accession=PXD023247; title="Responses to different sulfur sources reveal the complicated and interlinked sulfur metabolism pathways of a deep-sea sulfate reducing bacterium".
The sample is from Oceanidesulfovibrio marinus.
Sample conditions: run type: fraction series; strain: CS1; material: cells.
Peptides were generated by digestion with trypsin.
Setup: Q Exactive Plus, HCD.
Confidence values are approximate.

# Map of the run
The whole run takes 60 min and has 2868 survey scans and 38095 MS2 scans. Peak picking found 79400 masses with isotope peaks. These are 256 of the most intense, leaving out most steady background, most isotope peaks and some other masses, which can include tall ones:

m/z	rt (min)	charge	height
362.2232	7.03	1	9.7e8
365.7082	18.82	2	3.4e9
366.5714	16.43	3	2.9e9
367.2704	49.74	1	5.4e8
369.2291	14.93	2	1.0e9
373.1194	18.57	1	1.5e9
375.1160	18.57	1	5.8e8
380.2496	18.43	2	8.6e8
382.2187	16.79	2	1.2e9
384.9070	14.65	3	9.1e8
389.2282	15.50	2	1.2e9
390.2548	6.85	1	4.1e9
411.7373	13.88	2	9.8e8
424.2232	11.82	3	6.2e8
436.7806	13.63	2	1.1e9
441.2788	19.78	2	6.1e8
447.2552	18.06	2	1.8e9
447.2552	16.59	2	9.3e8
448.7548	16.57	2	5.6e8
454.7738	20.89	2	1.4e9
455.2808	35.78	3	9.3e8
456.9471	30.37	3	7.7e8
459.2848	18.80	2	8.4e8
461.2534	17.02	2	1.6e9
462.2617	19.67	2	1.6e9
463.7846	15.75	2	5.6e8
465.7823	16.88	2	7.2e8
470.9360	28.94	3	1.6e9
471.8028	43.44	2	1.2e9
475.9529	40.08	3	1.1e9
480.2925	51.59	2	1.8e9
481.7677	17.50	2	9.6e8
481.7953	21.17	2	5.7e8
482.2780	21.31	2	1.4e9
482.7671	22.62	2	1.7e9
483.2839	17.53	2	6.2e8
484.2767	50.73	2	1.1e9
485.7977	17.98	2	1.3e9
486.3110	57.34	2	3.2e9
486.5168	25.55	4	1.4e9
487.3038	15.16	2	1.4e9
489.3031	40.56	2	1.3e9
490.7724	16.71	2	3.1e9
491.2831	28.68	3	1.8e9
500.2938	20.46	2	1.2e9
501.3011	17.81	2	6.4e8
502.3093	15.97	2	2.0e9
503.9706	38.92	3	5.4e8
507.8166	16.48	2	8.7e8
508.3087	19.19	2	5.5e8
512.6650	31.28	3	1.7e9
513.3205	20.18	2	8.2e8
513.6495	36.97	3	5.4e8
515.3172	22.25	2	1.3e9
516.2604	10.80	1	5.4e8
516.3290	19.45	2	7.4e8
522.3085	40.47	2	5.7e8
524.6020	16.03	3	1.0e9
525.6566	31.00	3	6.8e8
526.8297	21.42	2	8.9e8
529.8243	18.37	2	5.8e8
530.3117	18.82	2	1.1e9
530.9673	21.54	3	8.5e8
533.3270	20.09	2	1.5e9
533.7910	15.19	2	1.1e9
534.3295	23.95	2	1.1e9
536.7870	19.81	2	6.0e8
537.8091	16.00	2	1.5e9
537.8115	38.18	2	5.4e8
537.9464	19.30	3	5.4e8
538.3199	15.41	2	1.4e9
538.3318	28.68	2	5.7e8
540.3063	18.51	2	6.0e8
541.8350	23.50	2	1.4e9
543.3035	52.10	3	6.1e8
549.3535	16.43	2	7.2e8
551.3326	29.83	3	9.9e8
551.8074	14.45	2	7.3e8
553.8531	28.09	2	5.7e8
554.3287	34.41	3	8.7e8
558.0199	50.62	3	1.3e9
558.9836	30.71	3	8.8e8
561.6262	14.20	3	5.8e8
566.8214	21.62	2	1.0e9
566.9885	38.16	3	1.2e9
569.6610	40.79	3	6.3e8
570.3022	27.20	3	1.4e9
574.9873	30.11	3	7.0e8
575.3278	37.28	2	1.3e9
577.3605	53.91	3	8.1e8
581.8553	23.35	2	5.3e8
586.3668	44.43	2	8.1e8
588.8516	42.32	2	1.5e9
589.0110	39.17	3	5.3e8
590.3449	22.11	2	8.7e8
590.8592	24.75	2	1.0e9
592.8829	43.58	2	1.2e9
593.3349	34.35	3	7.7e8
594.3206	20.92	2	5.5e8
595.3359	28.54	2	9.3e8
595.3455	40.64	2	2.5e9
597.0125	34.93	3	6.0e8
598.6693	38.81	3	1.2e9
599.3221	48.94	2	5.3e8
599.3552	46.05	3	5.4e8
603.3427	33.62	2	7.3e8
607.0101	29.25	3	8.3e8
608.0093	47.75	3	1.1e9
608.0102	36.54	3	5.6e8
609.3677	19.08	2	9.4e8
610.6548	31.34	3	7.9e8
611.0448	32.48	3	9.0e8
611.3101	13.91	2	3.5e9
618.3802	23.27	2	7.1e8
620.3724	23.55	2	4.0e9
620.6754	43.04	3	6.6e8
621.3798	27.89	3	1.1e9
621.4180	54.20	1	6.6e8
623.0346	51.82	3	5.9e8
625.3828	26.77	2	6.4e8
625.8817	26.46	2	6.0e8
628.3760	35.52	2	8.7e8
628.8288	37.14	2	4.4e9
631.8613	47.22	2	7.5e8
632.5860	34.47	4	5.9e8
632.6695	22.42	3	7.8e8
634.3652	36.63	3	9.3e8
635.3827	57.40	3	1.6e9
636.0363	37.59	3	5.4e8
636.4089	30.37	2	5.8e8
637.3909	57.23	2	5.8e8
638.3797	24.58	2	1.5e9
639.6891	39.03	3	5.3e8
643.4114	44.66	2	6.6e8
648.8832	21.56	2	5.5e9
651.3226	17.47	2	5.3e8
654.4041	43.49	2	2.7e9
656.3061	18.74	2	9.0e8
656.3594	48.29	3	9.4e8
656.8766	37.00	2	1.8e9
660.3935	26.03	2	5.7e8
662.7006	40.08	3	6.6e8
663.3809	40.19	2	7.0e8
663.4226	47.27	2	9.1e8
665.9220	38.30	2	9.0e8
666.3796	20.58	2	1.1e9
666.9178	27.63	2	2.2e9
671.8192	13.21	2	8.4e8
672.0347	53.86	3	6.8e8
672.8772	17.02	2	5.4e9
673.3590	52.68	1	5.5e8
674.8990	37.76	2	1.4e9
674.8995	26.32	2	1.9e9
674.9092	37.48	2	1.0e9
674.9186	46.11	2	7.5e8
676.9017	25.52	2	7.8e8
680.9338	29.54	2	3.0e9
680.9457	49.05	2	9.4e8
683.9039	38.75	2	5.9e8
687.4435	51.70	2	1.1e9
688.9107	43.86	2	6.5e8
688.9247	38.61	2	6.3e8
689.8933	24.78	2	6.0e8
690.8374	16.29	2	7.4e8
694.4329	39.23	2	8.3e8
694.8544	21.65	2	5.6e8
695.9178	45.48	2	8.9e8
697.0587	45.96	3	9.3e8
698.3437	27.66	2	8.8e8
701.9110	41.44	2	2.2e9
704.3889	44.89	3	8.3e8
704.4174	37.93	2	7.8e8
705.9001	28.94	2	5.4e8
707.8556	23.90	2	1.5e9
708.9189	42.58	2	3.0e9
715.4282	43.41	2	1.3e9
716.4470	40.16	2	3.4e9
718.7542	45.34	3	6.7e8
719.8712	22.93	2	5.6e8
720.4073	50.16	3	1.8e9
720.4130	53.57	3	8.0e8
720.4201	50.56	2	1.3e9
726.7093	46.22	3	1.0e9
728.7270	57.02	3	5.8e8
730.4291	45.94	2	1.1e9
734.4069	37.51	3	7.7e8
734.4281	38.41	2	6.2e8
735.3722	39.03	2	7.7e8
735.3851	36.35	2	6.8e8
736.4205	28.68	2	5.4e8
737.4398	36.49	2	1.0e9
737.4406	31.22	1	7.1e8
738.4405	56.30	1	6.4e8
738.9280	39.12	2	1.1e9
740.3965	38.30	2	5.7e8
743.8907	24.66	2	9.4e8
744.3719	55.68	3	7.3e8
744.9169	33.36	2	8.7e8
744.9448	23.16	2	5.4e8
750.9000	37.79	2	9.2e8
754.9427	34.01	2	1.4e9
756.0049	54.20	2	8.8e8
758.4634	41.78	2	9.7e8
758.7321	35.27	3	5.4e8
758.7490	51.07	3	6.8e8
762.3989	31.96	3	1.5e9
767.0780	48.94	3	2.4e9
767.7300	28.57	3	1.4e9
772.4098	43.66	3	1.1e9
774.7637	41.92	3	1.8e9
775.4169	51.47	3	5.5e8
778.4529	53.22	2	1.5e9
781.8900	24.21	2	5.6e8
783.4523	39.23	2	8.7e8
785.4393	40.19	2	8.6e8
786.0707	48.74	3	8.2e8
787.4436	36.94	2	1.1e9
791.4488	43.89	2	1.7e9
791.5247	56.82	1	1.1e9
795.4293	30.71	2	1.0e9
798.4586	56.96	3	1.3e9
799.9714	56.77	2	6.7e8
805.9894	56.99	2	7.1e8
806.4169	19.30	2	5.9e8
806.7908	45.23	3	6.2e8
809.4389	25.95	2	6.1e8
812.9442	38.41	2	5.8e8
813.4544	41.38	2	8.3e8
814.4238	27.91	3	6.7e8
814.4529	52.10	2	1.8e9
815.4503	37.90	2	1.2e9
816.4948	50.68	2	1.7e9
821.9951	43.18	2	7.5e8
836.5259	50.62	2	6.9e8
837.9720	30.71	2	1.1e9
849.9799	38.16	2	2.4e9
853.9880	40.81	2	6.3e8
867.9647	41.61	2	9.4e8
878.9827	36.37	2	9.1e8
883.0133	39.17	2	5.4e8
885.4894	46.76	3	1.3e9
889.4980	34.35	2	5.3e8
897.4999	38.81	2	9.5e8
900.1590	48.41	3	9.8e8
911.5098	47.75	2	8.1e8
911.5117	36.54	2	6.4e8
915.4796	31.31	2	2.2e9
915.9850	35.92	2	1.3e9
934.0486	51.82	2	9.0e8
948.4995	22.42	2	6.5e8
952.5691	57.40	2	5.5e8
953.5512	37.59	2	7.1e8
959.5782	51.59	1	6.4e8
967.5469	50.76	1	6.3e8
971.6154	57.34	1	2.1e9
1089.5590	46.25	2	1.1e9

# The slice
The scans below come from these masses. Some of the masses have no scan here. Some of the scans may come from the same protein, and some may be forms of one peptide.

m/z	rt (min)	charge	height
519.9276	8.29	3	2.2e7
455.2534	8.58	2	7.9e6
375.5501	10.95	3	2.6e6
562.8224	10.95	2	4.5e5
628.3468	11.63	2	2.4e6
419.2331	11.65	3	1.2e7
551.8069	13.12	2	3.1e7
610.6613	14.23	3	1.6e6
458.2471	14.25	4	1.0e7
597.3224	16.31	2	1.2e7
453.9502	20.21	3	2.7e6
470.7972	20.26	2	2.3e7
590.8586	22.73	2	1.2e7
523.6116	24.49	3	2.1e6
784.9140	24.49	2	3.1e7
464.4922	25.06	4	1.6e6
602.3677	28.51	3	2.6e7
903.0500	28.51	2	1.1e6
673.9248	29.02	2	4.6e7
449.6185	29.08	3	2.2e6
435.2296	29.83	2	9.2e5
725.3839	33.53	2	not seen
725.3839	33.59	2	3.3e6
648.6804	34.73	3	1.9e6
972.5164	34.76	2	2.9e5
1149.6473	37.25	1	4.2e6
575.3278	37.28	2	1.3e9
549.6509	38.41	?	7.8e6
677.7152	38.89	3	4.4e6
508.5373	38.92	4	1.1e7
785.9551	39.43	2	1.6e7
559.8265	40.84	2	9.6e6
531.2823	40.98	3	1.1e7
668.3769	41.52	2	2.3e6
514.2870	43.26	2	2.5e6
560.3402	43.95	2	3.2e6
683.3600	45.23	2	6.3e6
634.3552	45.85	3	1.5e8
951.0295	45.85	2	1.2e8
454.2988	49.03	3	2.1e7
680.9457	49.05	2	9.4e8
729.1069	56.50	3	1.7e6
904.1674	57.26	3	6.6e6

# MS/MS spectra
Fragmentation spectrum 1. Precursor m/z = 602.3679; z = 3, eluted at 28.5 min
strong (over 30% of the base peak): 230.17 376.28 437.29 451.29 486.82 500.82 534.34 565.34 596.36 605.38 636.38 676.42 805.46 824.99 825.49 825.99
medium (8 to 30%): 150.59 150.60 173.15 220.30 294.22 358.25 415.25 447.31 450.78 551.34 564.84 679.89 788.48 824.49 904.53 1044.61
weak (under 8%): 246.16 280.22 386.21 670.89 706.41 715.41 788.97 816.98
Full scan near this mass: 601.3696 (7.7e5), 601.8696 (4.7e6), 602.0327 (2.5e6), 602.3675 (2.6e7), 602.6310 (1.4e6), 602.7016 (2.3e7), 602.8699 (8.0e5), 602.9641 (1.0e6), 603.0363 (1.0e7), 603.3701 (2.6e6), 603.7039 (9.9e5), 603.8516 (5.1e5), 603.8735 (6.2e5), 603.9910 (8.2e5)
Possible peptides:
1) (tmt)-K(tmt)QWVEAASAK(tmt) | near certain
Source protein: Winged helix-turn-helix domain-containing protein (E8L03_01885, A0ABX6NAY9)
Annotated peaks:
376.28	y1
447.31	y2
534.34	y3
605.38	y4
676.42	y5
805.46	y6
904.53	y7
294.22	b1(2+)
358.25	b2(2+)
451.29	b3(2+)
500.82	b4(2+)
565.34	b5(2+)
636.38	b7(2+)
679.89	b8(2+)
715.41	b9(2+)
670.89	b8-H2O(2+)
706.41	b9-H2O(2+)
596.36	prec-H2O(3+)
230.17	tag ion

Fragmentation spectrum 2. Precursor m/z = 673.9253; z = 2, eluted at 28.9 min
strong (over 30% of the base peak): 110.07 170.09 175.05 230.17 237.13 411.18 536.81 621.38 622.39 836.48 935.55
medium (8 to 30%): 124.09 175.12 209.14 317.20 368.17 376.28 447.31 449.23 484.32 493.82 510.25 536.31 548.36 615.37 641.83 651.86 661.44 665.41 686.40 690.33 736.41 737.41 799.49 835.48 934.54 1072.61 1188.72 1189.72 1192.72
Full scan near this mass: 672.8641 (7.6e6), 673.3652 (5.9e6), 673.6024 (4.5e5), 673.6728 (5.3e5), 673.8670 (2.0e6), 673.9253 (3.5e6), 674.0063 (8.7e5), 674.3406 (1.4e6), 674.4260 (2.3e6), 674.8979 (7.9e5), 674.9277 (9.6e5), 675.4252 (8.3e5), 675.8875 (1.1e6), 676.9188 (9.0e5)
Possible peptides:
1) (tmt)-SQGLAITAK(tmt) | very likely
Source protein: YkgJ family cysteine cluster protein (DQK91_19445, A0A6P1ZCM5)
Annotated peaks:
376.28	y1
447.31	y2
548.36	y3
661.44	y4
317.20	b1
615.37	b4
686.40	b5
799.49	b6
665.41	prec-NH3(2+)
230.17	tag ion

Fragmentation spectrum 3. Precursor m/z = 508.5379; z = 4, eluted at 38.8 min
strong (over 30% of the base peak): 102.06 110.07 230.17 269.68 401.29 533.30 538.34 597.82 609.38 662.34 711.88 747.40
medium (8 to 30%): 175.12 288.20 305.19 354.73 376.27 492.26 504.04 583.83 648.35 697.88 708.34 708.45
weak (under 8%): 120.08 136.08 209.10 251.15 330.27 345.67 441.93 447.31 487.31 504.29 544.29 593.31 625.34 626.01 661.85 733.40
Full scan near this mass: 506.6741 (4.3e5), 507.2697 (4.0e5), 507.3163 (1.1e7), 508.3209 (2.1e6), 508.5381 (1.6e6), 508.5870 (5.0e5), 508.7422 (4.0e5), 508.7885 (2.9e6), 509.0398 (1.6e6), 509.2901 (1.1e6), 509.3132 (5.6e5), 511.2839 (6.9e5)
Possible peptides:
1) (tmt)-FDTDK(tmt)EEVAHLLR | near certain
Source protein: Magnesium transporter MgtE (mgtE, A0ABX6NEP2)
Annotated peaks:
175.12	y1
288.20	y2
401.29	y3
538.34	y4
269.68	y4(2+)
609.38	y5
305.19	y5(2+)
708.45	y6
354.73	y6(2+)
441.93	y9(3+)
492.26	b2
593.31	b3
708.34	b4
533.30	b5(2+)
597.82	b6(2+)
662.34	b7(2+)
711.88	b8(2+)
747.40	b9(2+)
544.29	b10(3+)
504.04	prec-H2O(4+)
209.10	internal AH
251.15	internal HL
487.31	internal K(tmt)E
102.06	E immonium
110.07	H immonium
120.08	F immonium
230.17	tag ion
504.29	prec-H2O(4+) M+1

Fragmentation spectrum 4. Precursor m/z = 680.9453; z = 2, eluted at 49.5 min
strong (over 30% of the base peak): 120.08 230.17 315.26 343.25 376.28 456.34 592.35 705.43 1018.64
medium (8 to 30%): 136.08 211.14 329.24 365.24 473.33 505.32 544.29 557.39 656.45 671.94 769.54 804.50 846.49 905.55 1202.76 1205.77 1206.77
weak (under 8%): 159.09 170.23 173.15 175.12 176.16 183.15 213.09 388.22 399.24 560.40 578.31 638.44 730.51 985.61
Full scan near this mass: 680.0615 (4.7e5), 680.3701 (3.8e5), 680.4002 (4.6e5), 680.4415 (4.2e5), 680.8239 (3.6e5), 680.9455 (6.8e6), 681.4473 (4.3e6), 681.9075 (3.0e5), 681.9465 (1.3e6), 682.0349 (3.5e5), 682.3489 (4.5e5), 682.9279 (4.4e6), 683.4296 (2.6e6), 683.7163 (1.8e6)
Possible peptides:
1) (tmt)-ILTVLSEK(tmt) | near certain
Source protein: Large ribosomal subunit protein uL29 (rpmC, A0A6P1ZGC1)
Annotated peaks:
376.28	y1
505.32	y2
592.35	y3
705.43	y4
804.50	y5
905.55	y6
1018.64	y7
343.25	b1
456.34	b2
557.39	b3
656.45	b4
769.54	b5
985.61	b7
638.44	b4-H2O
315.26	a1
671.94	prec-H2O(2+)
230.17	tag ion

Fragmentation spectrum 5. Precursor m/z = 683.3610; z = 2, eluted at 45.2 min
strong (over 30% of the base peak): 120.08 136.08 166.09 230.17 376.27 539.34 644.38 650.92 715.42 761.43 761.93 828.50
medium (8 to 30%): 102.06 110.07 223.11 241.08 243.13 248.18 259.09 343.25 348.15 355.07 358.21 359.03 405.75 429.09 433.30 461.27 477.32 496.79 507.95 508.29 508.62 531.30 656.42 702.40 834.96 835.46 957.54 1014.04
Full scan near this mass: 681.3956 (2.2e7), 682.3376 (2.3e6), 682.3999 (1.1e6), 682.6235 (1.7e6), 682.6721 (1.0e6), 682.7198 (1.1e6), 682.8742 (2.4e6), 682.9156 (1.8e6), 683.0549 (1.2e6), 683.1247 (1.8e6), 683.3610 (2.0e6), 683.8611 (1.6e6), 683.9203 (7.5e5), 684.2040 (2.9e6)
Possible peptides:
1) (tmt)-TEALAIEEGGF | near certain
Source protein: Decarboxylating 6-phosphogluconate dehydrogenase (gnd, A0A6P1ZBD4)
Annotated peaks:
166.09	y1
223.11	y2
531.30	b3
644.38	b4
715.42	b5
828.50	b6
957.54	b7
102.06	E immonium
120.08	F immonium
230.17	tag ion

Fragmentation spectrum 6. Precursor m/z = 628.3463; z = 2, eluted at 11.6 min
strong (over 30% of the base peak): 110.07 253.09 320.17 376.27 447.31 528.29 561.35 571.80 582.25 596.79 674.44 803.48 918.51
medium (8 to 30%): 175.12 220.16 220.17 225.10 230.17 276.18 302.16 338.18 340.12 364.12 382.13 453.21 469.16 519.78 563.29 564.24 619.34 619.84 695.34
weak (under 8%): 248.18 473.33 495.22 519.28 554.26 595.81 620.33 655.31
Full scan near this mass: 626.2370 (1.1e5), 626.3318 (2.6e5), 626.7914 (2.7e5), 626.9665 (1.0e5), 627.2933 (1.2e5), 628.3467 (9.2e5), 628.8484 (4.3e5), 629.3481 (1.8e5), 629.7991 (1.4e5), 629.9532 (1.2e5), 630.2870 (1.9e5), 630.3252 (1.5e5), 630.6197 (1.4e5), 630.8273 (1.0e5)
Possible peptides:
1) LSHDELNAK(tmt) | near certain
Source protein: Large ribosomal subunit protein uL29 (rpmC, A0A6P1ZGC1)
Annotated peaks:
376.27	y1
447.31	y2
561.35	y3
674.44	y4
803.48	y5
918.51	y6
528.29	y7(2+)
571.80	y8(2+)
338.18	b3
453.21	b4
582.25	b5
695.34	b6
519.28	y7-H2O(2+)
519.78	y7-NH3(2+)
563.29	y8-NH3(2+)
320.17	b3-H2O
564.24	b5-H2O
554.26	a5
619.34	prec-H2O(2+)
619.84	prec-NH3(2+)
225.10	internal SH
253.09	internal HD
340.12	internal SHD
364.12	internal HDE-H2O
382.13	internal HDE
469.16	internal SHDE
495.22	internal HDEL
110.07	H immonium
230.17	tag ion

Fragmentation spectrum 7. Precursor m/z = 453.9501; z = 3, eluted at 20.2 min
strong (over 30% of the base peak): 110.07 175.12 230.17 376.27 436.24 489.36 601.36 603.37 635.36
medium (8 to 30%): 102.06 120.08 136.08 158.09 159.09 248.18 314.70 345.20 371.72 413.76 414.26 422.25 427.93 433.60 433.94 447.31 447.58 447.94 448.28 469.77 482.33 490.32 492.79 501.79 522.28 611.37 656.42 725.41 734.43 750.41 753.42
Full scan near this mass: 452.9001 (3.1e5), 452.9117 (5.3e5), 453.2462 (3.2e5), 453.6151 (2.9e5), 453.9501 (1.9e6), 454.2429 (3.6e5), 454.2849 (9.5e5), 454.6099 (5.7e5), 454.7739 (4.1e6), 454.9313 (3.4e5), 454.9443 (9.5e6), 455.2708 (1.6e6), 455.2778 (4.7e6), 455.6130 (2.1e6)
Possible peptides:
1) (tmt)-RLENELK(tmt) | near certain
Source protein: Uncharacterized protein (DQK91_01845, A0A6P1ZQ47)
Annotated peaks:
376.27	y1
489.36	y2
314.70	b3(2+)
371.72	b4(2+)
436.24	b5(2+)
492.79	b6(2+)
482.33	b2-NH3
611.37	b3-NH3
725.41	b4-NH3
447.94	prec-H2O(3+)
448.28	prec-NH3(3+)
102.06	E immonium
230.17	tag ion

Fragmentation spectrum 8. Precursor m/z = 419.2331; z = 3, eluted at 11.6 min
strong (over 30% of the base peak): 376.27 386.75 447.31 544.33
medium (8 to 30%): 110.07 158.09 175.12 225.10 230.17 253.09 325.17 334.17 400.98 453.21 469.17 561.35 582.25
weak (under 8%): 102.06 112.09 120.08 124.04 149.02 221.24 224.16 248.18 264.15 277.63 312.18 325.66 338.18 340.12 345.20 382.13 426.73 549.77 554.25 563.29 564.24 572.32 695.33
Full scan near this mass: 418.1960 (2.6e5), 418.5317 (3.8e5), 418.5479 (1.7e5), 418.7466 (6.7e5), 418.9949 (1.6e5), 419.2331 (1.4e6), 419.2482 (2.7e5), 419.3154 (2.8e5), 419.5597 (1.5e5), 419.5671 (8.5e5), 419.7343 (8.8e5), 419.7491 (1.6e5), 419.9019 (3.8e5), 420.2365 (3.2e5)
The same neutral mass as scan 6, at another charge and at about the same time. Shared peaks include scan 6's b3, b4, b5, b6, y1, y2 and y3.
Possible peptides:
1) LSHDELNAK(tmt) | near certain
Source protein: Large ribosomal subunit protein uL29 (rpmC, A0A6P1ZGC1)
Annotated peaks:
376.27	y1
447.31	y2
224.16	y2(2+)
561.35	y3
338.18	b3
453.21	b4
582.25	b5
695.33	b6
544.33	y3-NH3
563.29	y8-NH3(2+)
564.24	b5-H2O
225.10	internal SH
253.09	internal HD
340.12	internal SHD
382.13	internal HDE
469.17	internal SHDE
102.06	E immonium
110.07	H immonium
230.17	tag ion

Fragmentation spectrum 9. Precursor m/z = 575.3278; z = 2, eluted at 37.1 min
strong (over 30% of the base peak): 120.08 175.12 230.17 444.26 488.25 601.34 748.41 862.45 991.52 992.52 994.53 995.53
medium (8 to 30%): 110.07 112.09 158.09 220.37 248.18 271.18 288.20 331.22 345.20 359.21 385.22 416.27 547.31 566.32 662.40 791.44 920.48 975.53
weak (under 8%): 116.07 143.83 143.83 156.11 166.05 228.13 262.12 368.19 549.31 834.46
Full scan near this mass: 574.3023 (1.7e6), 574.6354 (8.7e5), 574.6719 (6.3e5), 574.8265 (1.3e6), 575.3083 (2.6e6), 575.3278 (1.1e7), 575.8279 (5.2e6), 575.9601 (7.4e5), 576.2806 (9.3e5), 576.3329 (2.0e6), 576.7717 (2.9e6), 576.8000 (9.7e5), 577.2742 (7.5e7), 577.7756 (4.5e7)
Possible peptides:
1) (tmt)-EELFNLR | near certain
Source protein: Large ribosomal subunit protein uL29 (rpmC, A0A6P1ZGC1)
Annotated peaks:
175.12	y1
288.20	y2
549.31	y4
662.40	y5
791.44	y6
359.21	b1
488.25	b2
601.34	b3
748.41	b4
862.45	b5
975.53	b6
158.09	y1-NH3
271.18	y2-NH3
385.22	y3-NH3
331.22	a1
834.46	a5
566.32	prec-H2O(2+)
228.13	internal NL
262.12	internal FN
112.09	R-NH3 immonium
120.08	F immonium
230.17	tag ion

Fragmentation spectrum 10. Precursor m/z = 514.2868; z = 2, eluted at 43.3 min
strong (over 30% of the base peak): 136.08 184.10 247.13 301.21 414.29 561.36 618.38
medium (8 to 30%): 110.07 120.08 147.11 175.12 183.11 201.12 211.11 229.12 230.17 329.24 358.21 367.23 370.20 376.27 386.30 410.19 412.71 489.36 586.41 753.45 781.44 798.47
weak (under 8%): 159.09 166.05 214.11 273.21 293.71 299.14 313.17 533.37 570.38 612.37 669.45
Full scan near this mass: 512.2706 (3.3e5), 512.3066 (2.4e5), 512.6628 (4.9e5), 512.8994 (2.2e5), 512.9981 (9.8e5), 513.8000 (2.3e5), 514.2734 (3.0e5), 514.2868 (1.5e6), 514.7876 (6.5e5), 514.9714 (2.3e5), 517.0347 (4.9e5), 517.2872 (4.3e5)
Possible peptides: no reliable match

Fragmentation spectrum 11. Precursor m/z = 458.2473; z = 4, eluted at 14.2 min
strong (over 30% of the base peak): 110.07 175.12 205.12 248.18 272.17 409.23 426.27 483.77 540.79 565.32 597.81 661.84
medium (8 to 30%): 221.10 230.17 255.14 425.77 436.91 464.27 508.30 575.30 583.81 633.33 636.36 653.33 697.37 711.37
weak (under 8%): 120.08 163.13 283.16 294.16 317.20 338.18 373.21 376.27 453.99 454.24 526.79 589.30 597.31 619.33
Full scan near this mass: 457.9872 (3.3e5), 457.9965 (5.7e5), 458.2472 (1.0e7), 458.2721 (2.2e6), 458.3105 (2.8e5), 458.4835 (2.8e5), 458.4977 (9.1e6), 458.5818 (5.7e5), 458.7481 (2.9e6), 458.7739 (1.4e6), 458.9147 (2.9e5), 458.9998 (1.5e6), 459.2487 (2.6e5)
Possible peptides:
1) (tmt)-SLM(ox)SACVRTAGVFSR | near certain
Source protein: Glycolate oxidase iron-sulfur subunit (DQK91_02405, A0A6P1ZLH0)
Annotated peaks:
175.12	y1
565.32	y5
283.16	y5(2+)
636.36	y6
583.81	y11(2+)
317.20	b1
597.81	b9(2+)
633.33	b10(2+)
661.84	b11(2+)
711.37	b12(2+)
575.30	y11-NH3(2+)
589.30	b9-NH3(2+)
653.33	b11-NH3(2+)
453.99	prec-NH3(4+)
120.08	F immonium
230.17	tag ion
454.24	prec-NH3(4+) M+1

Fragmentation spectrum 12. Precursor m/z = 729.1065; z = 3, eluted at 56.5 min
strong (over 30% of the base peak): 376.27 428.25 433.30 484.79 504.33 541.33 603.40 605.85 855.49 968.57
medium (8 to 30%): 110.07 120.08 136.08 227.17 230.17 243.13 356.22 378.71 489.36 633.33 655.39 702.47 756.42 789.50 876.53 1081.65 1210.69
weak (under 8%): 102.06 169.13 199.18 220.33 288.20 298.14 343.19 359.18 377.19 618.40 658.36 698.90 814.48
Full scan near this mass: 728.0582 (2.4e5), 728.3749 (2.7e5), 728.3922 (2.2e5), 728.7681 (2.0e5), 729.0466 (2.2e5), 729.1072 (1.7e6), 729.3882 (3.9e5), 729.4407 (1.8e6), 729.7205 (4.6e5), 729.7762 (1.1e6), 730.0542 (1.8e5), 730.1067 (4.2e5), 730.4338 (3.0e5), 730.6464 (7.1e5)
Possible peptides:
1) (tmt)-QVNNAVLLEVSSVVAGK(tmt) | near certain
Source protein: BMP family ABC transporter substrate-binding protein (E8L03_10130, A0ABX6NHT7)
Annotated peaks:
376.27	y1
433.30	y2
504.33	y3
603.40	y4
702.47	y5
789.50	y6
876.53	y7
756.42	b5
855.49	b6
968.57	b7
1081.65	b8
1210.69	b9
199.18	internal LL-CO
227.17	internal LL
243.13	internal LE
356.22	internal LLE
102.06	E immonium
230.17	tag ion

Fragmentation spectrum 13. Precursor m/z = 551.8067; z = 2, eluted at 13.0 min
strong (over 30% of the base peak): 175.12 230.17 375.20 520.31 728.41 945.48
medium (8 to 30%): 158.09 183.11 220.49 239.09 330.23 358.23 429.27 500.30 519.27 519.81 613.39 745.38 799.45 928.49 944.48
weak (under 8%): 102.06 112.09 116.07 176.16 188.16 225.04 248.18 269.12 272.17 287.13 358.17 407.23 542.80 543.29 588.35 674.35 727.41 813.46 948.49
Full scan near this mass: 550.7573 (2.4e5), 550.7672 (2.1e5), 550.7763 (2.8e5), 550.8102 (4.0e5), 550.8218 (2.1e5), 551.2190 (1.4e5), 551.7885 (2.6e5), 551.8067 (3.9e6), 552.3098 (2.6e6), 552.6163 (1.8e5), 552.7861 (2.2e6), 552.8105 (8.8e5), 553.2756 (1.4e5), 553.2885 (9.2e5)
Possible peptides:
1) (tmt)-QAALDAER | near certain
Source protein: histidine kinase (DQK91_16685, A0A6P1ZCE0)
Annotated peaks:
175.12	y1
375.20	y3
674.35	y6
745.38	y7
358.23	b1
429.27	b2
500.30	b3
613.39	b4
728.41	b5
799.45	b6
928.49	b7
158.09	y1-NH3
287.13	y2-NH3
358.17	y3-NH3
330.23	a1
542.80	prec-H2O(2+)
543.29	prec-NH3(2+)
102.06	E immonium
112.09	R-NH3 immonium
230.17	tag ion

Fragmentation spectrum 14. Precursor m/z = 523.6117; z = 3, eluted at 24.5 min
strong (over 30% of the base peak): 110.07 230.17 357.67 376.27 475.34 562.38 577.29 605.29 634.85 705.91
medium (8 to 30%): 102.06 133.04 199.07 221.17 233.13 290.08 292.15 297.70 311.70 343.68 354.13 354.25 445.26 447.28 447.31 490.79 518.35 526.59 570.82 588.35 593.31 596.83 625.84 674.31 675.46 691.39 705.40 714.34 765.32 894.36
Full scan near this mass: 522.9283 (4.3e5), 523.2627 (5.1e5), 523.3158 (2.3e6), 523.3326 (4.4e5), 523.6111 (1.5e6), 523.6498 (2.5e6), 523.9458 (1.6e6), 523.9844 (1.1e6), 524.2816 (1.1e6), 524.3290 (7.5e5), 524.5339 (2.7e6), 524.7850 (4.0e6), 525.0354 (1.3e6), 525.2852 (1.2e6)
Possible peptides:
1) (tmt)-SGAC(cam)C(cam)ELSVK(tmt) | near certain
Source protein: histidine kinase (DQK91_16685, A0A6P1ZCE0)
Annotated peaks:
376.27	y1
475.34	y2
562.38	y3
675.46	y4
445.26	b3
605.29	b4
765.32	b5
894.36	b6
102.06	E immonium
133.04	C(cam) immonium
230.17	tag ion

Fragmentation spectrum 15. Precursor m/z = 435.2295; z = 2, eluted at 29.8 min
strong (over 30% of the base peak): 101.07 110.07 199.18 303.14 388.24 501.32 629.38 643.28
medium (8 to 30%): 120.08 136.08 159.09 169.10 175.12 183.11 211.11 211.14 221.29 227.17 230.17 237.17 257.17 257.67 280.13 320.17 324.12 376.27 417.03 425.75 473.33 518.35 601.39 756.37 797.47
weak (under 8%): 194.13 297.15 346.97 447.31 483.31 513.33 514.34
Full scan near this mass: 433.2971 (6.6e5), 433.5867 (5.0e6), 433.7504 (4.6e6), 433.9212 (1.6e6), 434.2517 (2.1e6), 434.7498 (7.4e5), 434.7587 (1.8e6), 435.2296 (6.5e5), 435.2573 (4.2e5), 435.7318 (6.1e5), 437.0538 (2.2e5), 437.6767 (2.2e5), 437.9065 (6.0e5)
Possible peptides: unassigned

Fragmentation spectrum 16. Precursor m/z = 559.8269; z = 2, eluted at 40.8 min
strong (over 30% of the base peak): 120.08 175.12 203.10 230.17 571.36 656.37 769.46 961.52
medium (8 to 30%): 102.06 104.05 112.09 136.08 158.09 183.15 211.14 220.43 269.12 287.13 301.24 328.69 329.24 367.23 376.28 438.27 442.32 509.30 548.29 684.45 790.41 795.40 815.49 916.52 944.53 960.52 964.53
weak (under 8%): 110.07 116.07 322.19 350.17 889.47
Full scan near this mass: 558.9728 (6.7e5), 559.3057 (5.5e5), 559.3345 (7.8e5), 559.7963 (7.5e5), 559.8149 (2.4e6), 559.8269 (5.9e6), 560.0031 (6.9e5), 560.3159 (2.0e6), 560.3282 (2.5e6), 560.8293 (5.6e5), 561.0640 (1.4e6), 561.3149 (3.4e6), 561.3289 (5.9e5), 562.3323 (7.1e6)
Possible peptides:
1) (tmt)-VIEIMER | toss-up
2) (tmt)-VLELMER | toss-up
Source protein: Restriction endonuclease subunit R (DQK91_05505, A0A6P1ZLB4)
Annotated peaks, assuming the first:
175.12	y1
548.29	y4
790.41	y6
329.24	b1
442.32	b2
571.36	b3
684.45	b4
815.49	b5
944.53	b6
158.09	y1-NH3
287.13	y2-NH3
301.24	a1
102.06	E immonium
104.05	M immonium
112.09	R-NH3 immonium
230.17	tag ion

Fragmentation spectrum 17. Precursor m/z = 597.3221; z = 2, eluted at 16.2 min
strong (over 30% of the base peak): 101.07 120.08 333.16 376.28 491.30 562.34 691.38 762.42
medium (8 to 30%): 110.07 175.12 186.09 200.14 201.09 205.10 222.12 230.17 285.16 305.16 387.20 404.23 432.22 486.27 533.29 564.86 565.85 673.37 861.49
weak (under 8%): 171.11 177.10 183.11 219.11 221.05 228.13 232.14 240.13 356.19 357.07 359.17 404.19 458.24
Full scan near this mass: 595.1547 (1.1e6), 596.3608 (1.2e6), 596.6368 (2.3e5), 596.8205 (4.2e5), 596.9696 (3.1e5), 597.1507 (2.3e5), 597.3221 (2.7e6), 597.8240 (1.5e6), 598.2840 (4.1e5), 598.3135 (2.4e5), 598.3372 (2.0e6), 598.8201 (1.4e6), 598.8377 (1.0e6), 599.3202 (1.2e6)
Possible peptides:
1) FGQVAEADK(tmt) | near certain
Source protein: Winged helix-turn-helix domain-containing protein (E8L03_01885, A0ABX6NAY9)
Annotated peaks:
376.28	y1
491.30	y2
562.34	y3
691.38	y4
762.42	y5
861.49	y6
205.10	b2
333.16	b3
432.22	b4
673.37	y4-H2O
486.27	y7-H2O(2+)
177.10	a2
305.16	a3
404.23	a4
171.11	internal VA
186.09	internal GQ
200.14	internal QV-CO
201.09	internal AE
228.13	internal QV
285.16	internal GQV
356.19	internal GQVA
101.07	Q immonium
120.08	F immonium
230.17	tag ion

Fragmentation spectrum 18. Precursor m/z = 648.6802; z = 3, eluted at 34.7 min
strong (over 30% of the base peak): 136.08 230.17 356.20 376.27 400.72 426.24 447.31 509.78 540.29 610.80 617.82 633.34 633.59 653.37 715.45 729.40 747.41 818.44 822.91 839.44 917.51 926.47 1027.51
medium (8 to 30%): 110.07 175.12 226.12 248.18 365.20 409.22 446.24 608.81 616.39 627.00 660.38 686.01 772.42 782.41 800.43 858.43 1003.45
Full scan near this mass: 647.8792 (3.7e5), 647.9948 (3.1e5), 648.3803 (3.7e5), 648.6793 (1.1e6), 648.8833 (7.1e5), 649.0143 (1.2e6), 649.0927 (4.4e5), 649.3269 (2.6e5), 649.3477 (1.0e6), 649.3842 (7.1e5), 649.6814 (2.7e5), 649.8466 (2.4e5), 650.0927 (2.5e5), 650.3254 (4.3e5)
Possible peptides:
1) (tmt)-TDLTSAVTSGELNPGPR | near certain
Source protein: Glycolate oxidase iron-sulfur subunit (DQK91_02405, A0A6P1ZLH0)
Annotated peaks:
175.12	y1
426.24	y4
540.29	y5
653.37	y6
782.41	y7
839.44	y8
926.47	y9
1027.51	y10
446.24	b2
660.38	b4
747.41	b5
818.44	b6
917.51	b7
409.22	y4-NH3
729.40	b5-H2O
800.43	b6-H2O
230.17	tag ion

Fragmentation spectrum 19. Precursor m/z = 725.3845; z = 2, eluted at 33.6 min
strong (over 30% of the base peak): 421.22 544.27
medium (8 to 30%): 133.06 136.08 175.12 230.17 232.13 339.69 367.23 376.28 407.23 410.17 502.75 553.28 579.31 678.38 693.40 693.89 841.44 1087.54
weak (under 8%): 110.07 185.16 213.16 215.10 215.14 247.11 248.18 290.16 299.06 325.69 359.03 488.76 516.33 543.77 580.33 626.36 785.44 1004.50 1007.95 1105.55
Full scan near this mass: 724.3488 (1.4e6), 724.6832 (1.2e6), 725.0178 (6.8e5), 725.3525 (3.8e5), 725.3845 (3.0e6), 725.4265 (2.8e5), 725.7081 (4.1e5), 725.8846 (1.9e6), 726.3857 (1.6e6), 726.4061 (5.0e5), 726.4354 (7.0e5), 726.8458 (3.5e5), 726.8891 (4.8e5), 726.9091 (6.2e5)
Possible peptides:
1) (tmt)-HPDVYYTLVN | near certain
Source protein: BMP family ABC transporter substrate-binding protein (E8L03_10130, A0ABX6NHT7)
Annotated peaks:
133.06	y1
232.13	y2
367.23	b1
579.31	b3
678.38	b4
841.44	b5
421.22	b5(2+)
1004.50	b6
502.75	b6(2+)
1105.55	b7
553.28	b7(2+)
215.10	y2-NH3
1087.54	b7-H2O
544.27	b7-H2O(2+)
185.16	internal LV-CO
213.16	internal LV
215.14	internal TL
110.07	H immonium
136.08	Y immonium
230.17	tag ion

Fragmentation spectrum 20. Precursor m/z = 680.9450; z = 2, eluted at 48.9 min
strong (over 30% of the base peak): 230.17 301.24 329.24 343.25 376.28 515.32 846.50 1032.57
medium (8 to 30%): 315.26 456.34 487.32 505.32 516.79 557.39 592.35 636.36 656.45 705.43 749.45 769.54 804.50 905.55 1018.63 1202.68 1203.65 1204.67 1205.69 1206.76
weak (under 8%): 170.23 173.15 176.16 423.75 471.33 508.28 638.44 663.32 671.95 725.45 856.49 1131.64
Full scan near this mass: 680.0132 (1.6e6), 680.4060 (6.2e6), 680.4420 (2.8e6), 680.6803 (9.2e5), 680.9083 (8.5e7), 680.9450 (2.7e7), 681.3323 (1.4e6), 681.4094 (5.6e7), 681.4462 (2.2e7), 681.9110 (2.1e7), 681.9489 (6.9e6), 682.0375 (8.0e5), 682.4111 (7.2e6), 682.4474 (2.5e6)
Same precursor as scan 4. Shared peaks include scan 4's b5, y1, y2, y3, y4, y5, y6 and y7.
Possible peptides:
1) (tmt)-ILTVLSEK(tmt) | near certain
Source protein: Large ribosomal subunit protein uL29 (rpmC, A0A6P1ZGC1)
Annotated peaks:
376.28	y1
505.32	y2
592.35	y3
705.43	y4
804.50	y5
905.55	y6
1018.63	y7
343.25	b1
456.34	b2
557.39	b3
656.45	b4
769.54	b5
638.44	b4-H2O
315.26	a1
230.17	tag ion
Probably mixed in: (tmt)-VWPLMEK(tmt) [z=2] - b2 515.32, y3 636.36, b4 725.45, y4 749.45, y5 846.50, b5 856.49, y6 1032.57

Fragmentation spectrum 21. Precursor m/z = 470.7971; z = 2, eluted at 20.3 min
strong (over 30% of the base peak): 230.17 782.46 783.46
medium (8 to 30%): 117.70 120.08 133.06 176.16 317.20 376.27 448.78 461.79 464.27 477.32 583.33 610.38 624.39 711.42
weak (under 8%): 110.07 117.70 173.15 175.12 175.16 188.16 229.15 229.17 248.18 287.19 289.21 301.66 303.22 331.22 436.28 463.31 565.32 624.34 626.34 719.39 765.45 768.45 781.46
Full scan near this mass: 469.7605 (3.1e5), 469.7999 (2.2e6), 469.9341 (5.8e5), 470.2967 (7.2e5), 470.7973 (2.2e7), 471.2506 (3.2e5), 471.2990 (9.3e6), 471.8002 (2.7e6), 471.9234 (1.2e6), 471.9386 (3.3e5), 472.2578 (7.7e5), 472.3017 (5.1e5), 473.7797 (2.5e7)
Possible peptides: unknown

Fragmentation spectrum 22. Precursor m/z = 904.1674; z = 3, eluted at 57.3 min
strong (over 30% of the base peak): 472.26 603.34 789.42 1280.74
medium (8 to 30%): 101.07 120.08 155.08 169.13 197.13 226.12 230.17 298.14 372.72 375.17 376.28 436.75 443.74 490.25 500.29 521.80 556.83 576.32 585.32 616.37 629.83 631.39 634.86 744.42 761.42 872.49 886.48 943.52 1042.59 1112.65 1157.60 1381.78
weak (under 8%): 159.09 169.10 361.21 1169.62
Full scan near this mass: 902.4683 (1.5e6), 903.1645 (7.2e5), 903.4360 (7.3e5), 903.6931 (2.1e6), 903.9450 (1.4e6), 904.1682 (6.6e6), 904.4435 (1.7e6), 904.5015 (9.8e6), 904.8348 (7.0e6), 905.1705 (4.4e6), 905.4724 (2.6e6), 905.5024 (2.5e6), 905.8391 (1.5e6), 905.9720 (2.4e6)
Possible peptides:
1) (tmt)-WTVQQAVDTATPAPVIALALMER | very likely
Source protein: Decarboxylating 6-phosphogluconate dehydrogenase (gnd, A0A6P1ZBD4)
Annotated peaks:
1112.65	y10
556.83	y10(2+)
1280.74	y12
1381.78	y13
616.37	b3
744.42	b4
872.49	b5
943.52	b6
1042.59	b7
101.07	Q immonium
159.09	W immonium
230.17	tag ion

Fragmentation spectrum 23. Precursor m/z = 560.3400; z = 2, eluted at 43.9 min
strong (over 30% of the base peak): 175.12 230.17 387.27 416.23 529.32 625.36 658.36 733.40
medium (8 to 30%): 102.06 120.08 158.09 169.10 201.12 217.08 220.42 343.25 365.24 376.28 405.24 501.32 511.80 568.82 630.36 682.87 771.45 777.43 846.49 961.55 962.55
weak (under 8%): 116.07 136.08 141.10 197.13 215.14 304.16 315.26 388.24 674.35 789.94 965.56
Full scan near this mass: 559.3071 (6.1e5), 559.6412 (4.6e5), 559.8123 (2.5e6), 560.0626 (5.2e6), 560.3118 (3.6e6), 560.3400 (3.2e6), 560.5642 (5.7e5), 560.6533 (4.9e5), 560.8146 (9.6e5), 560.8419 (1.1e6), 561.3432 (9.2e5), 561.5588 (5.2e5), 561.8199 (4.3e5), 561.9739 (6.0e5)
Possible peptides:
1) (tmt)-IFQDLVR | near certain
Source protein: Transglutaminase-like domain-containing protein (DQK91_09275, A0A6P1ZGF3)
Annotated peaks:
175.12	y1
387.27	y3
630.36	y5
777.43	y6
343.25	b1
733.40	b4
846.49	b5
158.09	y1-NH3
315.26	a1
120.08	F immonium
230.17	tag ion

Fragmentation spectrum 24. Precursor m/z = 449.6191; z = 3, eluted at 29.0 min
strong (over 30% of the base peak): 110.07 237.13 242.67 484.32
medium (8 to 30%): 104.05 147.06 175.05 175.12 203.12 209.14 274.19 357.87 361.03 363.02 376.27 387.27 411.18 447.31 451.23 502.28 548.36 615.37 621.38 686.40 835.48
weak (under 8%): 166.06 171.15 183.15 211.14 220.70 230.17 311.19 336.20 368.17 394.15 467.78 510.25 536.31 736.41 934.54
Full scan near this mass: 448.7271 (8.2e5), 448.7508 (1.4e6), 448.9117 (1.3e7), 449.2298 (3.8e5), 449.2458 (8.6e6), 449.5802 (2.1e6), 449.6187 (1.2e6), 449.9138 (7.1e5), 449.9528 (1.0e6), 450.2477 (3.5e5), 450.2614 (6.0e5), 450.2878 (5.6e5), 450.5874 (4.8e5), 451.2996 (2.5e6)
The same neutral mass as scan 2, at another charge and at about the same time. Recurring here: that scan's b4, b5, y1, y2 and y3.
Possible peptides:
1) (tmt)-SQGLAITAK(tmt) | very likely
Source protein: YkgJ family cysteine cluster protein (DQK91_19445, A0A6P1ZCM5)
Annotated peaks:
376.27	y1
447.31	y2
548.36	y3
502.28	b3
615.37	b4
686.40	b5
230.17	tag ion

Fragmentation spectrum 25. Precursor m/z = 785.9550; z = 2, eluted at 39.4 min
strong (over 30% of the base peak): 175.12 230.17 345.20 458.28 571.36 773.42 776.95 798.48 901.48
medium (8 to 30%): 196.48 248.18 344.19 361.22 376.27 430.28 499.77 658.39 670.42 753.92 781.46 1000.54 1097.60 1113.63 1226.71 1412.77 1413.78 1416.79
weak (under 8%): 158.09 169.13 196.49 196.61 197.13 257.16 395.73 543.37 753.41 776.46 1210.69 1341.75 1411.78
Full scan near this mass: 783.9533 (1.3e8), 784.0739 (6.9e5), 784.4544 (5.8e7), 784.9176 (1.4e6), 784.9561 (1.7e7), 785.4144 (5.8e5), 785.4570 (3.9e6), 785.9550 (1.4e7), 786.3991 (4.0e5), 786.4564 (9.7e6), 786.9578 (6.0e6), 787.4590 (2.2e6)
Possible peptides:
1) (tmt)-DLISDQPVISVR | near certain
Source protein: Magnesium transporter MgtE (mgtE, A0ABX6NEP2)
Annotated peaks:
175.12	y1
361.22	y3
670.42	y6
798.48	y7
1000.54	y9
1113.63	y10
1226.71	y11
345.20	b1
458.28	b2
571.36	b3
658.39	b4
773.42	b5
901.48	b6
1097.60	b8
1210.69	b9
158.09	y1-NH3
257.16	y2-NH3
344.19	y3-NH3
781.46	y7-NH3
430.28	a2
543.37	a3
776.95	prec-H2O(2+)
169.13	internal PV-CO
197.13	internal PV
230.17	tag ion

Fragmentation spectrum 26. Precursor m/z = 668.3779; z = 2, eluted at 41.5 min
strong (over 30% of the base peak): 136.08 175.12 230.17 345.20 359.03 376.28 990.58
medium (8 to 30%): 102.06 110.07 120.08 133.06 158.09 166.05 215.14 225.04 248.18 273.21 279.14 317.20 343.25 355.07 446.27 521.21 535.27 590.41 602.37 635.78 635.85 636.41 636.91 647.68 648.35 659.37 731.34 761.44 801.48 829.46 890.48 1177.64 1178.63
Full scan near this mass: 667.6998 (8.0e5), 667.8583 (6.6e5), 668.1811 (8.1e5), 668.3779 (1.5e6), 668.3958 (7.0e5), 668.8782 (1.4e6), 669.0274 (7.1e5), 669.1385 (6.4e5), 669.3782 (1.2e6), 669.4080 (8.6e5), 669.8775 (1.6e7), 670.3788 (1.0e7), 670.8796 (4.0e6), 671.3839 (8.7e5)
Possible peptides:
1) (tmt)-SW(diox)LLELTGR | very likely
Source protein: Decarboxylating 6-phosphogluconate dehydrogenase (gnd, A0A6P1ZBD4)
Annotated peaks:
175.12	y1
446.27	y4
801.48	y7
317.20	b1
535.27	b2
648.35	b3
761.44	b4
890.48	b5
158.09	y1-NH3
659.37	prec-H2O(2+)
102.06	E immonium
230.17	tag ion

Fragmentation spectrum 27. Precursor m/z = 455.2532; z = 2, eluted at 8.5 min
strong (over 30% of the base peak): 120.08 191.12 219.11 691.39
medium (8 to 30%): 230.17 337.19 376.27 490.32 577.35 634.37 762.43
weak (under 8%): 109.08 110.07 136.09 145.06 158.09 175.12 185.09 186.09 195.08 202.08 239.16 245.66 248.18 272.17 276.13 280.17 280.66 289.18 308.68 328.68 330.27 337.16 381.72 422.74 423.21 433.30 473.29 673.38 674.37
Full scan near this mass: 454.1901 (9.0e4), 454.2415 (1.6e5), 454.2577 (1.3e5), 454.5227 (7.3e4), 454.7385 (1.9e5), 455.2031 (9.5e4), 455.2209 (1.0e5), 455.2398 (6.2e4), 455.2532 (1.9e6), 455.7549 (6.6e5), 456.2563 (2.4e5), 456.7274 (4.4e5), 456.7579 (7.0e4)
Possible peptides: not identified

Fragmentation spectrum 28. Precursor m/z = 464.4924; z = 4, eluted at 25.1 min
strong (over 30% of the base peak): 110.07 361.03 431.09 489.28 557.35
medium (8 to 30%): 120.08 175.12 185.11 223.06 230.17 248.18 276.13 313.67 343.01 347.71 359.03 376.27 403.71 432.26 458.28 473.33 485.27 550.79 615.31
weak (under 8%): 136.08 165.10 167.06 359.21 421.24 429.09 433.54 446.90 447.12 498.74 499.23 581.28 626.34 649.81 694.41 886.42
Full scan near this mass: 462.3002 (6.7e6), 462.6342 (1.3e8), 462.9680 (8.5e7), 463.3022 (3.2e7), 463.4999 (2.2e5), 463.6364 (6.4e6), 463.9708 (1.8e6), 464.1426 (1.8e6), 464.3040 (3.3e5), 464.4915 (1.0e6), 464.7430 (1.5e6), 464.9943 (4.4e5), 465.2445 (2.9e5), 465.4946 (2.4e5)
Possible peptides:
1) (tmt)-EVVHFQMEHGGLSR | near certain
Source protein: phosphoglycolate phosphatase (DQK91_00895, A0A6P1ZPN8)
Annotated peaks:
175.12	y1
432.26	y4
489.28	y5
626.34	y6
313.67	y6(2+)
886.42	y8
581.28	y10(2+)
649.81	y11(2+)
433.54	y11(3+)
359.21	b1
458.28	b2
557.35	b3
694.41	b4
347.71	b4(2+)
421.24	b5(2+)
485.27	b6(2+)
550.79	b7(2+)
615.31	b8(2+)
498.74	y9-H2O(2+)
499.23	y9-NH3(2+)
276.13	internal FQ
110.07	H immonium
120.08	F immonium
230.17	tag ion

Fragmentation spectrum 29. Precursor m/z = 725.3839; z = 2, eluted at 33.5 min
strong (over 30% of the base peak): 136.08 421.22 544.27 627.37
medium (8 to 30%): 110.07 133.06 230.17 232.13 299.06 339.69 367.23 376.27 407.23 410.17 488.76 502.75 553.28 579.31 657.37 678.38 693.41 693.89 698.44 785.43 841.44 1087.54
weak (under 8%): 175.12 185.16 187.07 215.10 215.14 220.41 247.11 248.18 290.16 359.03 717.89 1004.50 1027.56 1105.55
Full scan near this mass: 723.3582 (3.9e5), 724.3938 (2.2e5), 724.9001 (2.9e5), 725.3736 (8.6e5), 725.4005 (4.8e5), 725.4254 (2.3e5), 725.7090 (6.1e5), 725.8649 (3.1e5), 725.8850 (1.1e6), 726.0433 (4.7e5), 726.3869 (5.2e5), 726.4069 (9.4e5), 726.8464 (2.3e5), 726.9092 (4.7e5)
Same precursor as scan 19 and at about the same time. The peaks in common include that scan's b5, b5(2+), b6, b6(2+), b7, b7(2+), y1 and y2.
Possible peptides:
1) (tmt)-HPDVYYTLVN | near certain
Source protein: BMP family ABC transporter substrate-binding protein (E8L03_10130, A0ABX6NHT7)
Annotated peaks:
133.06	y1
232.13	y2
367.23	b1
579.31	b3
678.38	b4
841.44	b5
421.22	b5(2+)
1004.50	b6
502.75	b6(2+)
1105.55	b7
553.28	b7(2+)
215.10	y2-NH3
1087.54	b7-H2O
544.27	b7-H2O(2+)
215.14	internal TL
110.07	H immonium
136.08	Y immonium
230.17	tag ion

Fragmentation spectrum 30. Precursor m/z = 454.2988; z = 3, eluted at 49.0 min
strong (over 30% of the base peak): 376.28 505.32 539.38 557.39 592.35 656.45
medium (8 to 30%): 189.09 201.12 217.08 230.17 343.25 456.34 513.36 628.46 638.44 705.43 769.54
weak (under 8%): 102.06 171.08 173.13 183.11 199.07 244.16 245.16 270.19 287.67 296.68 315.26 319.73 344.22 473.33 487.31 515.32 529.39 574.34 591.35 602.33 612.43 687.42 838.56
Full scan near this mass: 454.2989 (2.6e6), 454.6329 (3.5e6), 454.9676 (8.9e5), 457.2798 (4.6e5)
Same neutral mass as scan 20, at another charge and at about the same time. Shared peaks include that scan's b2, b3, b4, b5, y1, y2, y3 and y4.
Possible peptides:
1) (tmt)-ILTVLSEK(tmt) | near certain
Source protein: Large ribosomal subunit protein uL29 (rpmC, A0A6P1ZGC1)
Annotated peaks:
376.28	y1
505.32	y2
592.35	y3
296.68	y3(2+)
705.43	y4
343.25	b1
456.34	b2
557.39	b3
656.45	b4
769.54	b5
487.31	y2-H2O
244.16	y2-H2O(2+)
574.34	y3-H2O
287.67	y3-H2O(2+)
687.42	y4-H2O
344.22	y4-H2O(2+)
539.38	b3-H2O
638.44	b4-H2O
838.56	b6-H2O
315.26	a1
529.39	a3
628.46	a4
173.13	internal TV-CO
183.11	internal TV-H2O
189.09	internal SE-CO
199.07	internal SE-H2O
201.12	internal TV
217.08	internal SE
102.06	E immonium
230.17	tag ion

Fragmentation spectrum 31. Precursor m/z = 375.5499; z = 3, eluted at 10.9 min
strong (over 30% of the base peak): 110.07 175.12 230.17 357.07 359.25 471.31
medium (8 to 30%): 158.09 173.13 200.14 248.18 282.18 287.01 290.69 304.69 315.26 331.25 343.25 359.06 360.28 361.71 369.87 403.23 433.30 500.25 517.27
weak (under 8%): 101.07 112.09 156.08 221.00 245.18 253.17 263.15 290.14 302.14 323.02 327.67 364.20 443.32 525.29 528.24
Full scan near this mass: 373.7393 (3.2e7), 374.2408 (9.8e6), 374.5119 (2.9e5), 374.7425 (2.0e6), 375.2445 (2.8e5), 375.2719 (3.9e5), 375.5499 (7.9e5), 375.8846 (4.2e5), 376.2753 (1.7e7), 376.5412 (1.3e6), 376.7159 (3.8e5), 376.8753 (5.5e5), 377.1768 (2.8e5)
Possible peptides:
1) (tmt)-IQHNLDR | near certain
Source protein: Deoxyribodipyrimidine photo-lyase (E8L03_13635, A0ABX6NH77)
Annotated peaks:
175.12	y1
290.14	y2
403.23	y3
517.27	y4
327.67	y5(2+)
343.25	b1
471.31	b2
304.69	b3(2+)
361.71	b4(2+)
158.09	y1-NH3
500.25	y4-NH3
315.26	a1
443.32	a2
369.87	prec-NH3(3+)
101.07	Q immonium
110.07	H immonium
112.09	R-NH3 immonium
230.17	tag ion

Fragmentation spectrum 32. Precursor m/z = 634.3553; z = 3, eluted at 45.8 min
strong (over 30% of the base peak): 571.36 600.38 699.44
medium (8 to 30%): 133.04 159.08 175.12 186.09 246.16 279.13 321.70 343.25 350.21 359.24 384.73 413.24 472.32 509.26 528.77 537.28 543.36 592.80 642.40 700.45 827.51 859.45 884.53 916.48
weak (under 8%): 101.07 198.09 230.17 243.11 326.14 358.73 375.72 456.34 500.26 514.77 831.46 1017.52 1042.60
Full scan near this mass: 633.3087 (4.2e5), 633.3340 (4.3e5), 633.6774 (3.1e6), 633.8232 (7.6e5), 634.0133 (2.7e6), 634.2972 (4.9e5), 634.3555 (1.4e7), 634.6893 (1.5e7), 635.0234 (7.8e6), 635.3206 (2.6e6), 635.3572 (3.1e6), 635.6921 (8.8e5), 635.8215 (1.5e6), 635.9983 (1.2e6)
Possible peptides:
1) (tmt)-ILDAGC(cam)GTGQVGALLAR | near certain
Source protein: Class I SAM-dependent methyltransferase (E8L03_19635, A0ABX6NLR6)
Annotated peaks:
175.12	y1
246.16	y2
359.24	y3
472.32	y4
543.36	y5
600.38	y6
827.51	y8
884.53	y9
1042.60	y11
343.25	b1
456.34	b2
571.36	b3
642.40	b4
859.45	b6
916.48	b7
1017.52	b8
831.46	a6
159.08	internal GT
186.09	internal GQ
101.07	Q immonium
133.04	C(cam) immonium
230.17	tag ion

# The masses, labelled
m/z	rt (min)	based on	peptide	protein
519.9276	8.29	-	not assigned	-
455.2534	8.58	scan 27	not assigned	-
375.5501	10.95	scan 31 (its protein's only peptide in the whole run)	(tmt)-IQHNLDR	Deoxyribodipyrimidine photo-lyase (A0ABX6NH77) (rests on one peptide)
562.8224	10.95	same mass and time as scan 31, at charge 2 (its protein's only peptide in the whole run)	(tmt)-IQHNLDR	Deoxyribodipyrimidine photo-lyase (A0ABX6NH77) (rests on one peptide)
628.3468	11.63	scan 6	LSHDELNAK(tmt)	rpmC
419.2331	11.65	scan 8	LSHDELNAK(tmt)	rpmC
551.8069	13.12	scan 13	(tmt)-QAALDAER	histidine kinase (A0A6P1ZCE0)
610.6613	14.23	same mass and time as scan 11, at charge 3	(tmt)-SLM(ox)SACVRTAGVFSR	Glycolate oxidase iron-sulfur subunit (A0A6P1ZLH0)
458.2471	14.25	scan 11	(tmt)-SLM(ox)SACVRTAGVFSR	Glycolate oxidase iron-sulfur subunit (A0A6P1ZLH0)
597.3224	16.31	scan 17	FGQVAEADK(tmt)	Winged helix-turn-helix domain-containing protein (A0ABX6NAY9)
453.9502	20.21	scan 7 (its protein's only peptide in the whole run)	(tmt)-RLENELK(tmt)	Uncharacterized protein (A0A6P1ZQ47) (rests on one peptide)
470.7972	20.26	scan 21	not assigned	-
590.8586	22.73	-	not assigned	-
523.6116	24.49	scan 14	(tmt)-SGAC(cam)C(cam)ELSVK(tmt)	histidine kinase (A0A6P1ZCE0)
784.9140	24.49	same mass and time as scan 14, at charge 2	(tmt)-SGAC(cam)C(cam)ELSVK(tmt)	histidine kinase (A0A6P1ZCE0)
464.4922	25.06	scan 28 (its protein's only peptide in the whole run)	(tmt)-EVVHFQMEHGGLSR	phosphoglycolate phosphatase (A0A6P1ZPN8) (rests on one peptide)
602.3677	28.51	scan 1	(tmt)-K(tmt)QWVEAASAK(tmt)	Winged helix-turn-helix domain-containing protein (A0ABX6NAY9)
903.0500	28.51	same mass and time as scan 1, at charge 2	(tmt)-K(tmt)QWVEAASAK(tmt)	Winged helix-turn-helix domain-containing protein (A0ABX6NAY9)
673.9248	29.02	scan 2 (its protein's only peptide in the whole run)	(tmt)-SQGLAITAK(tmt)	YkgJ family cysteine cluster protein (A0A6P1ZCM5) (rests on one peptide)
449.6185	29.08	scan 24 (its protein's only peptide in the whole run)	(tmt)-SQGLAITAK(tmt)	YkgJ family cysteine cluster protein (A0A6P1ZCM5) (rests on one peptide)
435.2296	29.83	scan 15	not assigned	-
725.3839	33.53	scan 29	(tmt)-HPDVYYTLVN	BMP family ABC transporter substrate-binding protein (A0ABX6NHT7)
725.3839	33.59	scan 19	(tmt)-HPDVYYTLVN	BMP family ABC transporter substrate-binding protein (A0ABX6NHT7)
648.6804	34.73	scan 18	(tmt)-TDLTSAVTSGELNPGPR	Glycolate oxidase iron-sulfur subunit (A0A6P1ZLH0)
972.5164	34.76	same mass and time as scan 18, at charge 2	(tmt)-TDLTSAVTSGELNPGPR	Glycolate oxidase iron-sulfur subunit (A0A6P1ZLH0)
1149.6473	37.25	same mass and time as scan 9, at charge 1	(tmt)-EELFNLR	rpmC
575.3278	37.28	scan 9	(tmt)-EELFNLR	rpmC
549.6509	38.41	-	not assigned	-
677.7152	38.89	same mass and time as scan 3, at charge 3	(tmt)-FDTDK(tmt)EEVAHLLR	mgtE
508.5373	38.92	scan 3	(tmt)-FDTDK(tmt)EEVAHLLR	mgtE
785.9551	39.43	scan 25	(tmt)-DLISDQPVISVR	mgtE
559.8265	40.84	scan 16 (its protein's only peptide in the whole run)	(tmt)-VIEIMER (I or L uncertain)	Restriction endonuclease subunit R (A0A6P1ZLB4) (rests on one peptide)
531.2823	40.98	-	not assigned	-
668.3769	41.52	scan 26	(tmt)-SW(diox)LLELTGR	gnd
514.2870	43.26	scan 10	not assigned	-
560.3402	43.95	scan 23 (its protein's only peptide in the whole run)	(tmt)-IFQDLVR	Transglutaminase-like domain-containing protein (A0A6P1ZGF3) (rests on one peptide)
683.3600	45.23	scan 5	(tmt)-TEALAIEEGGF	gnd
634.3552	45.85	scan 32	(tmt)-ILDAGC(cam)GTGQVGALLAR	Class I SAM-dependent methyltransferase (A0ABX6NLR6)
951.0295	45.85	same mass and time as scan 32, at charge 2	(tmt)-ILDAGC(cam)GTGQVGALLAR	Class I SAM-dependent methyltransferase (A0ABX6NLR6)
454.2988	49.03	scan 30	(tmt)-ILTVLSEK(tmt)	rpmC
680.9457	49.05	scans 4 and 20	(tmt)-ILTVLSEK(tmt)	rpmC
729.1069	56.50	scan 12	(tmt)-QVNNAVLLEVSSVVAGK(tmt)	BMP family ABC transporter substrate-binding protein (A0ABX6NHT7)
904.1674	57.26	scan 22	(tmt)-WTVQQAVDTATPAPVIALALMER	gnd

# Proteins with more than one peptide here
- Scans 1 and 17: 2 peptides of Winged helix-turn-helix domain-containing protein (E8L03_01885, A0ABX6NAY9). These scans cover residues 23-32 and 78-86 of its 103 residues.
- Scans 3 and 25: 2 peptides of Magnesium transporter MgtE (mgtE, A0ABX6NEP2). These scans cover residues 230-254 of its 479 residues.
- Scans 4, 6, 8, 9, 20 and 30: 3 peptides of Large ribosomal subunit protein uL29 (rpmC, A0A6P1ZGC1). These scans cover residues 9-17, 23-29 and 53-60 of its 64 residues.
- Scans 5, 22 and 26: 3 peptides of Decarboxylating 6-phosphogluconate dehydrogenase (gnd, A0A6P1ZBD4). These scans cover residues 36-46, 220-228 and 251-273 of its 303 residues.
- Scans 11 and 18: 2 peptides of Glycolate oxidase iron-sulfur subunit (DQK91_02405, A0A6P1ZLH0). These scans cover residues 42-58 and 116-130 of its 420 residues.
- Scans 12, 19 and 29: 2 peptides of BMP family ABC transporter substrate-binding protein (E8L03_10130, A0ABX6NHT7). These scans cover residues 164-173 and 320-336 of its 392 residues.
- Scans 13 and 14: 2 peptides of histidine kinase (DQK91_16685, A0A6P1ZCE0). These scans cover residues 112-119 and 255-264 of its 331 residues.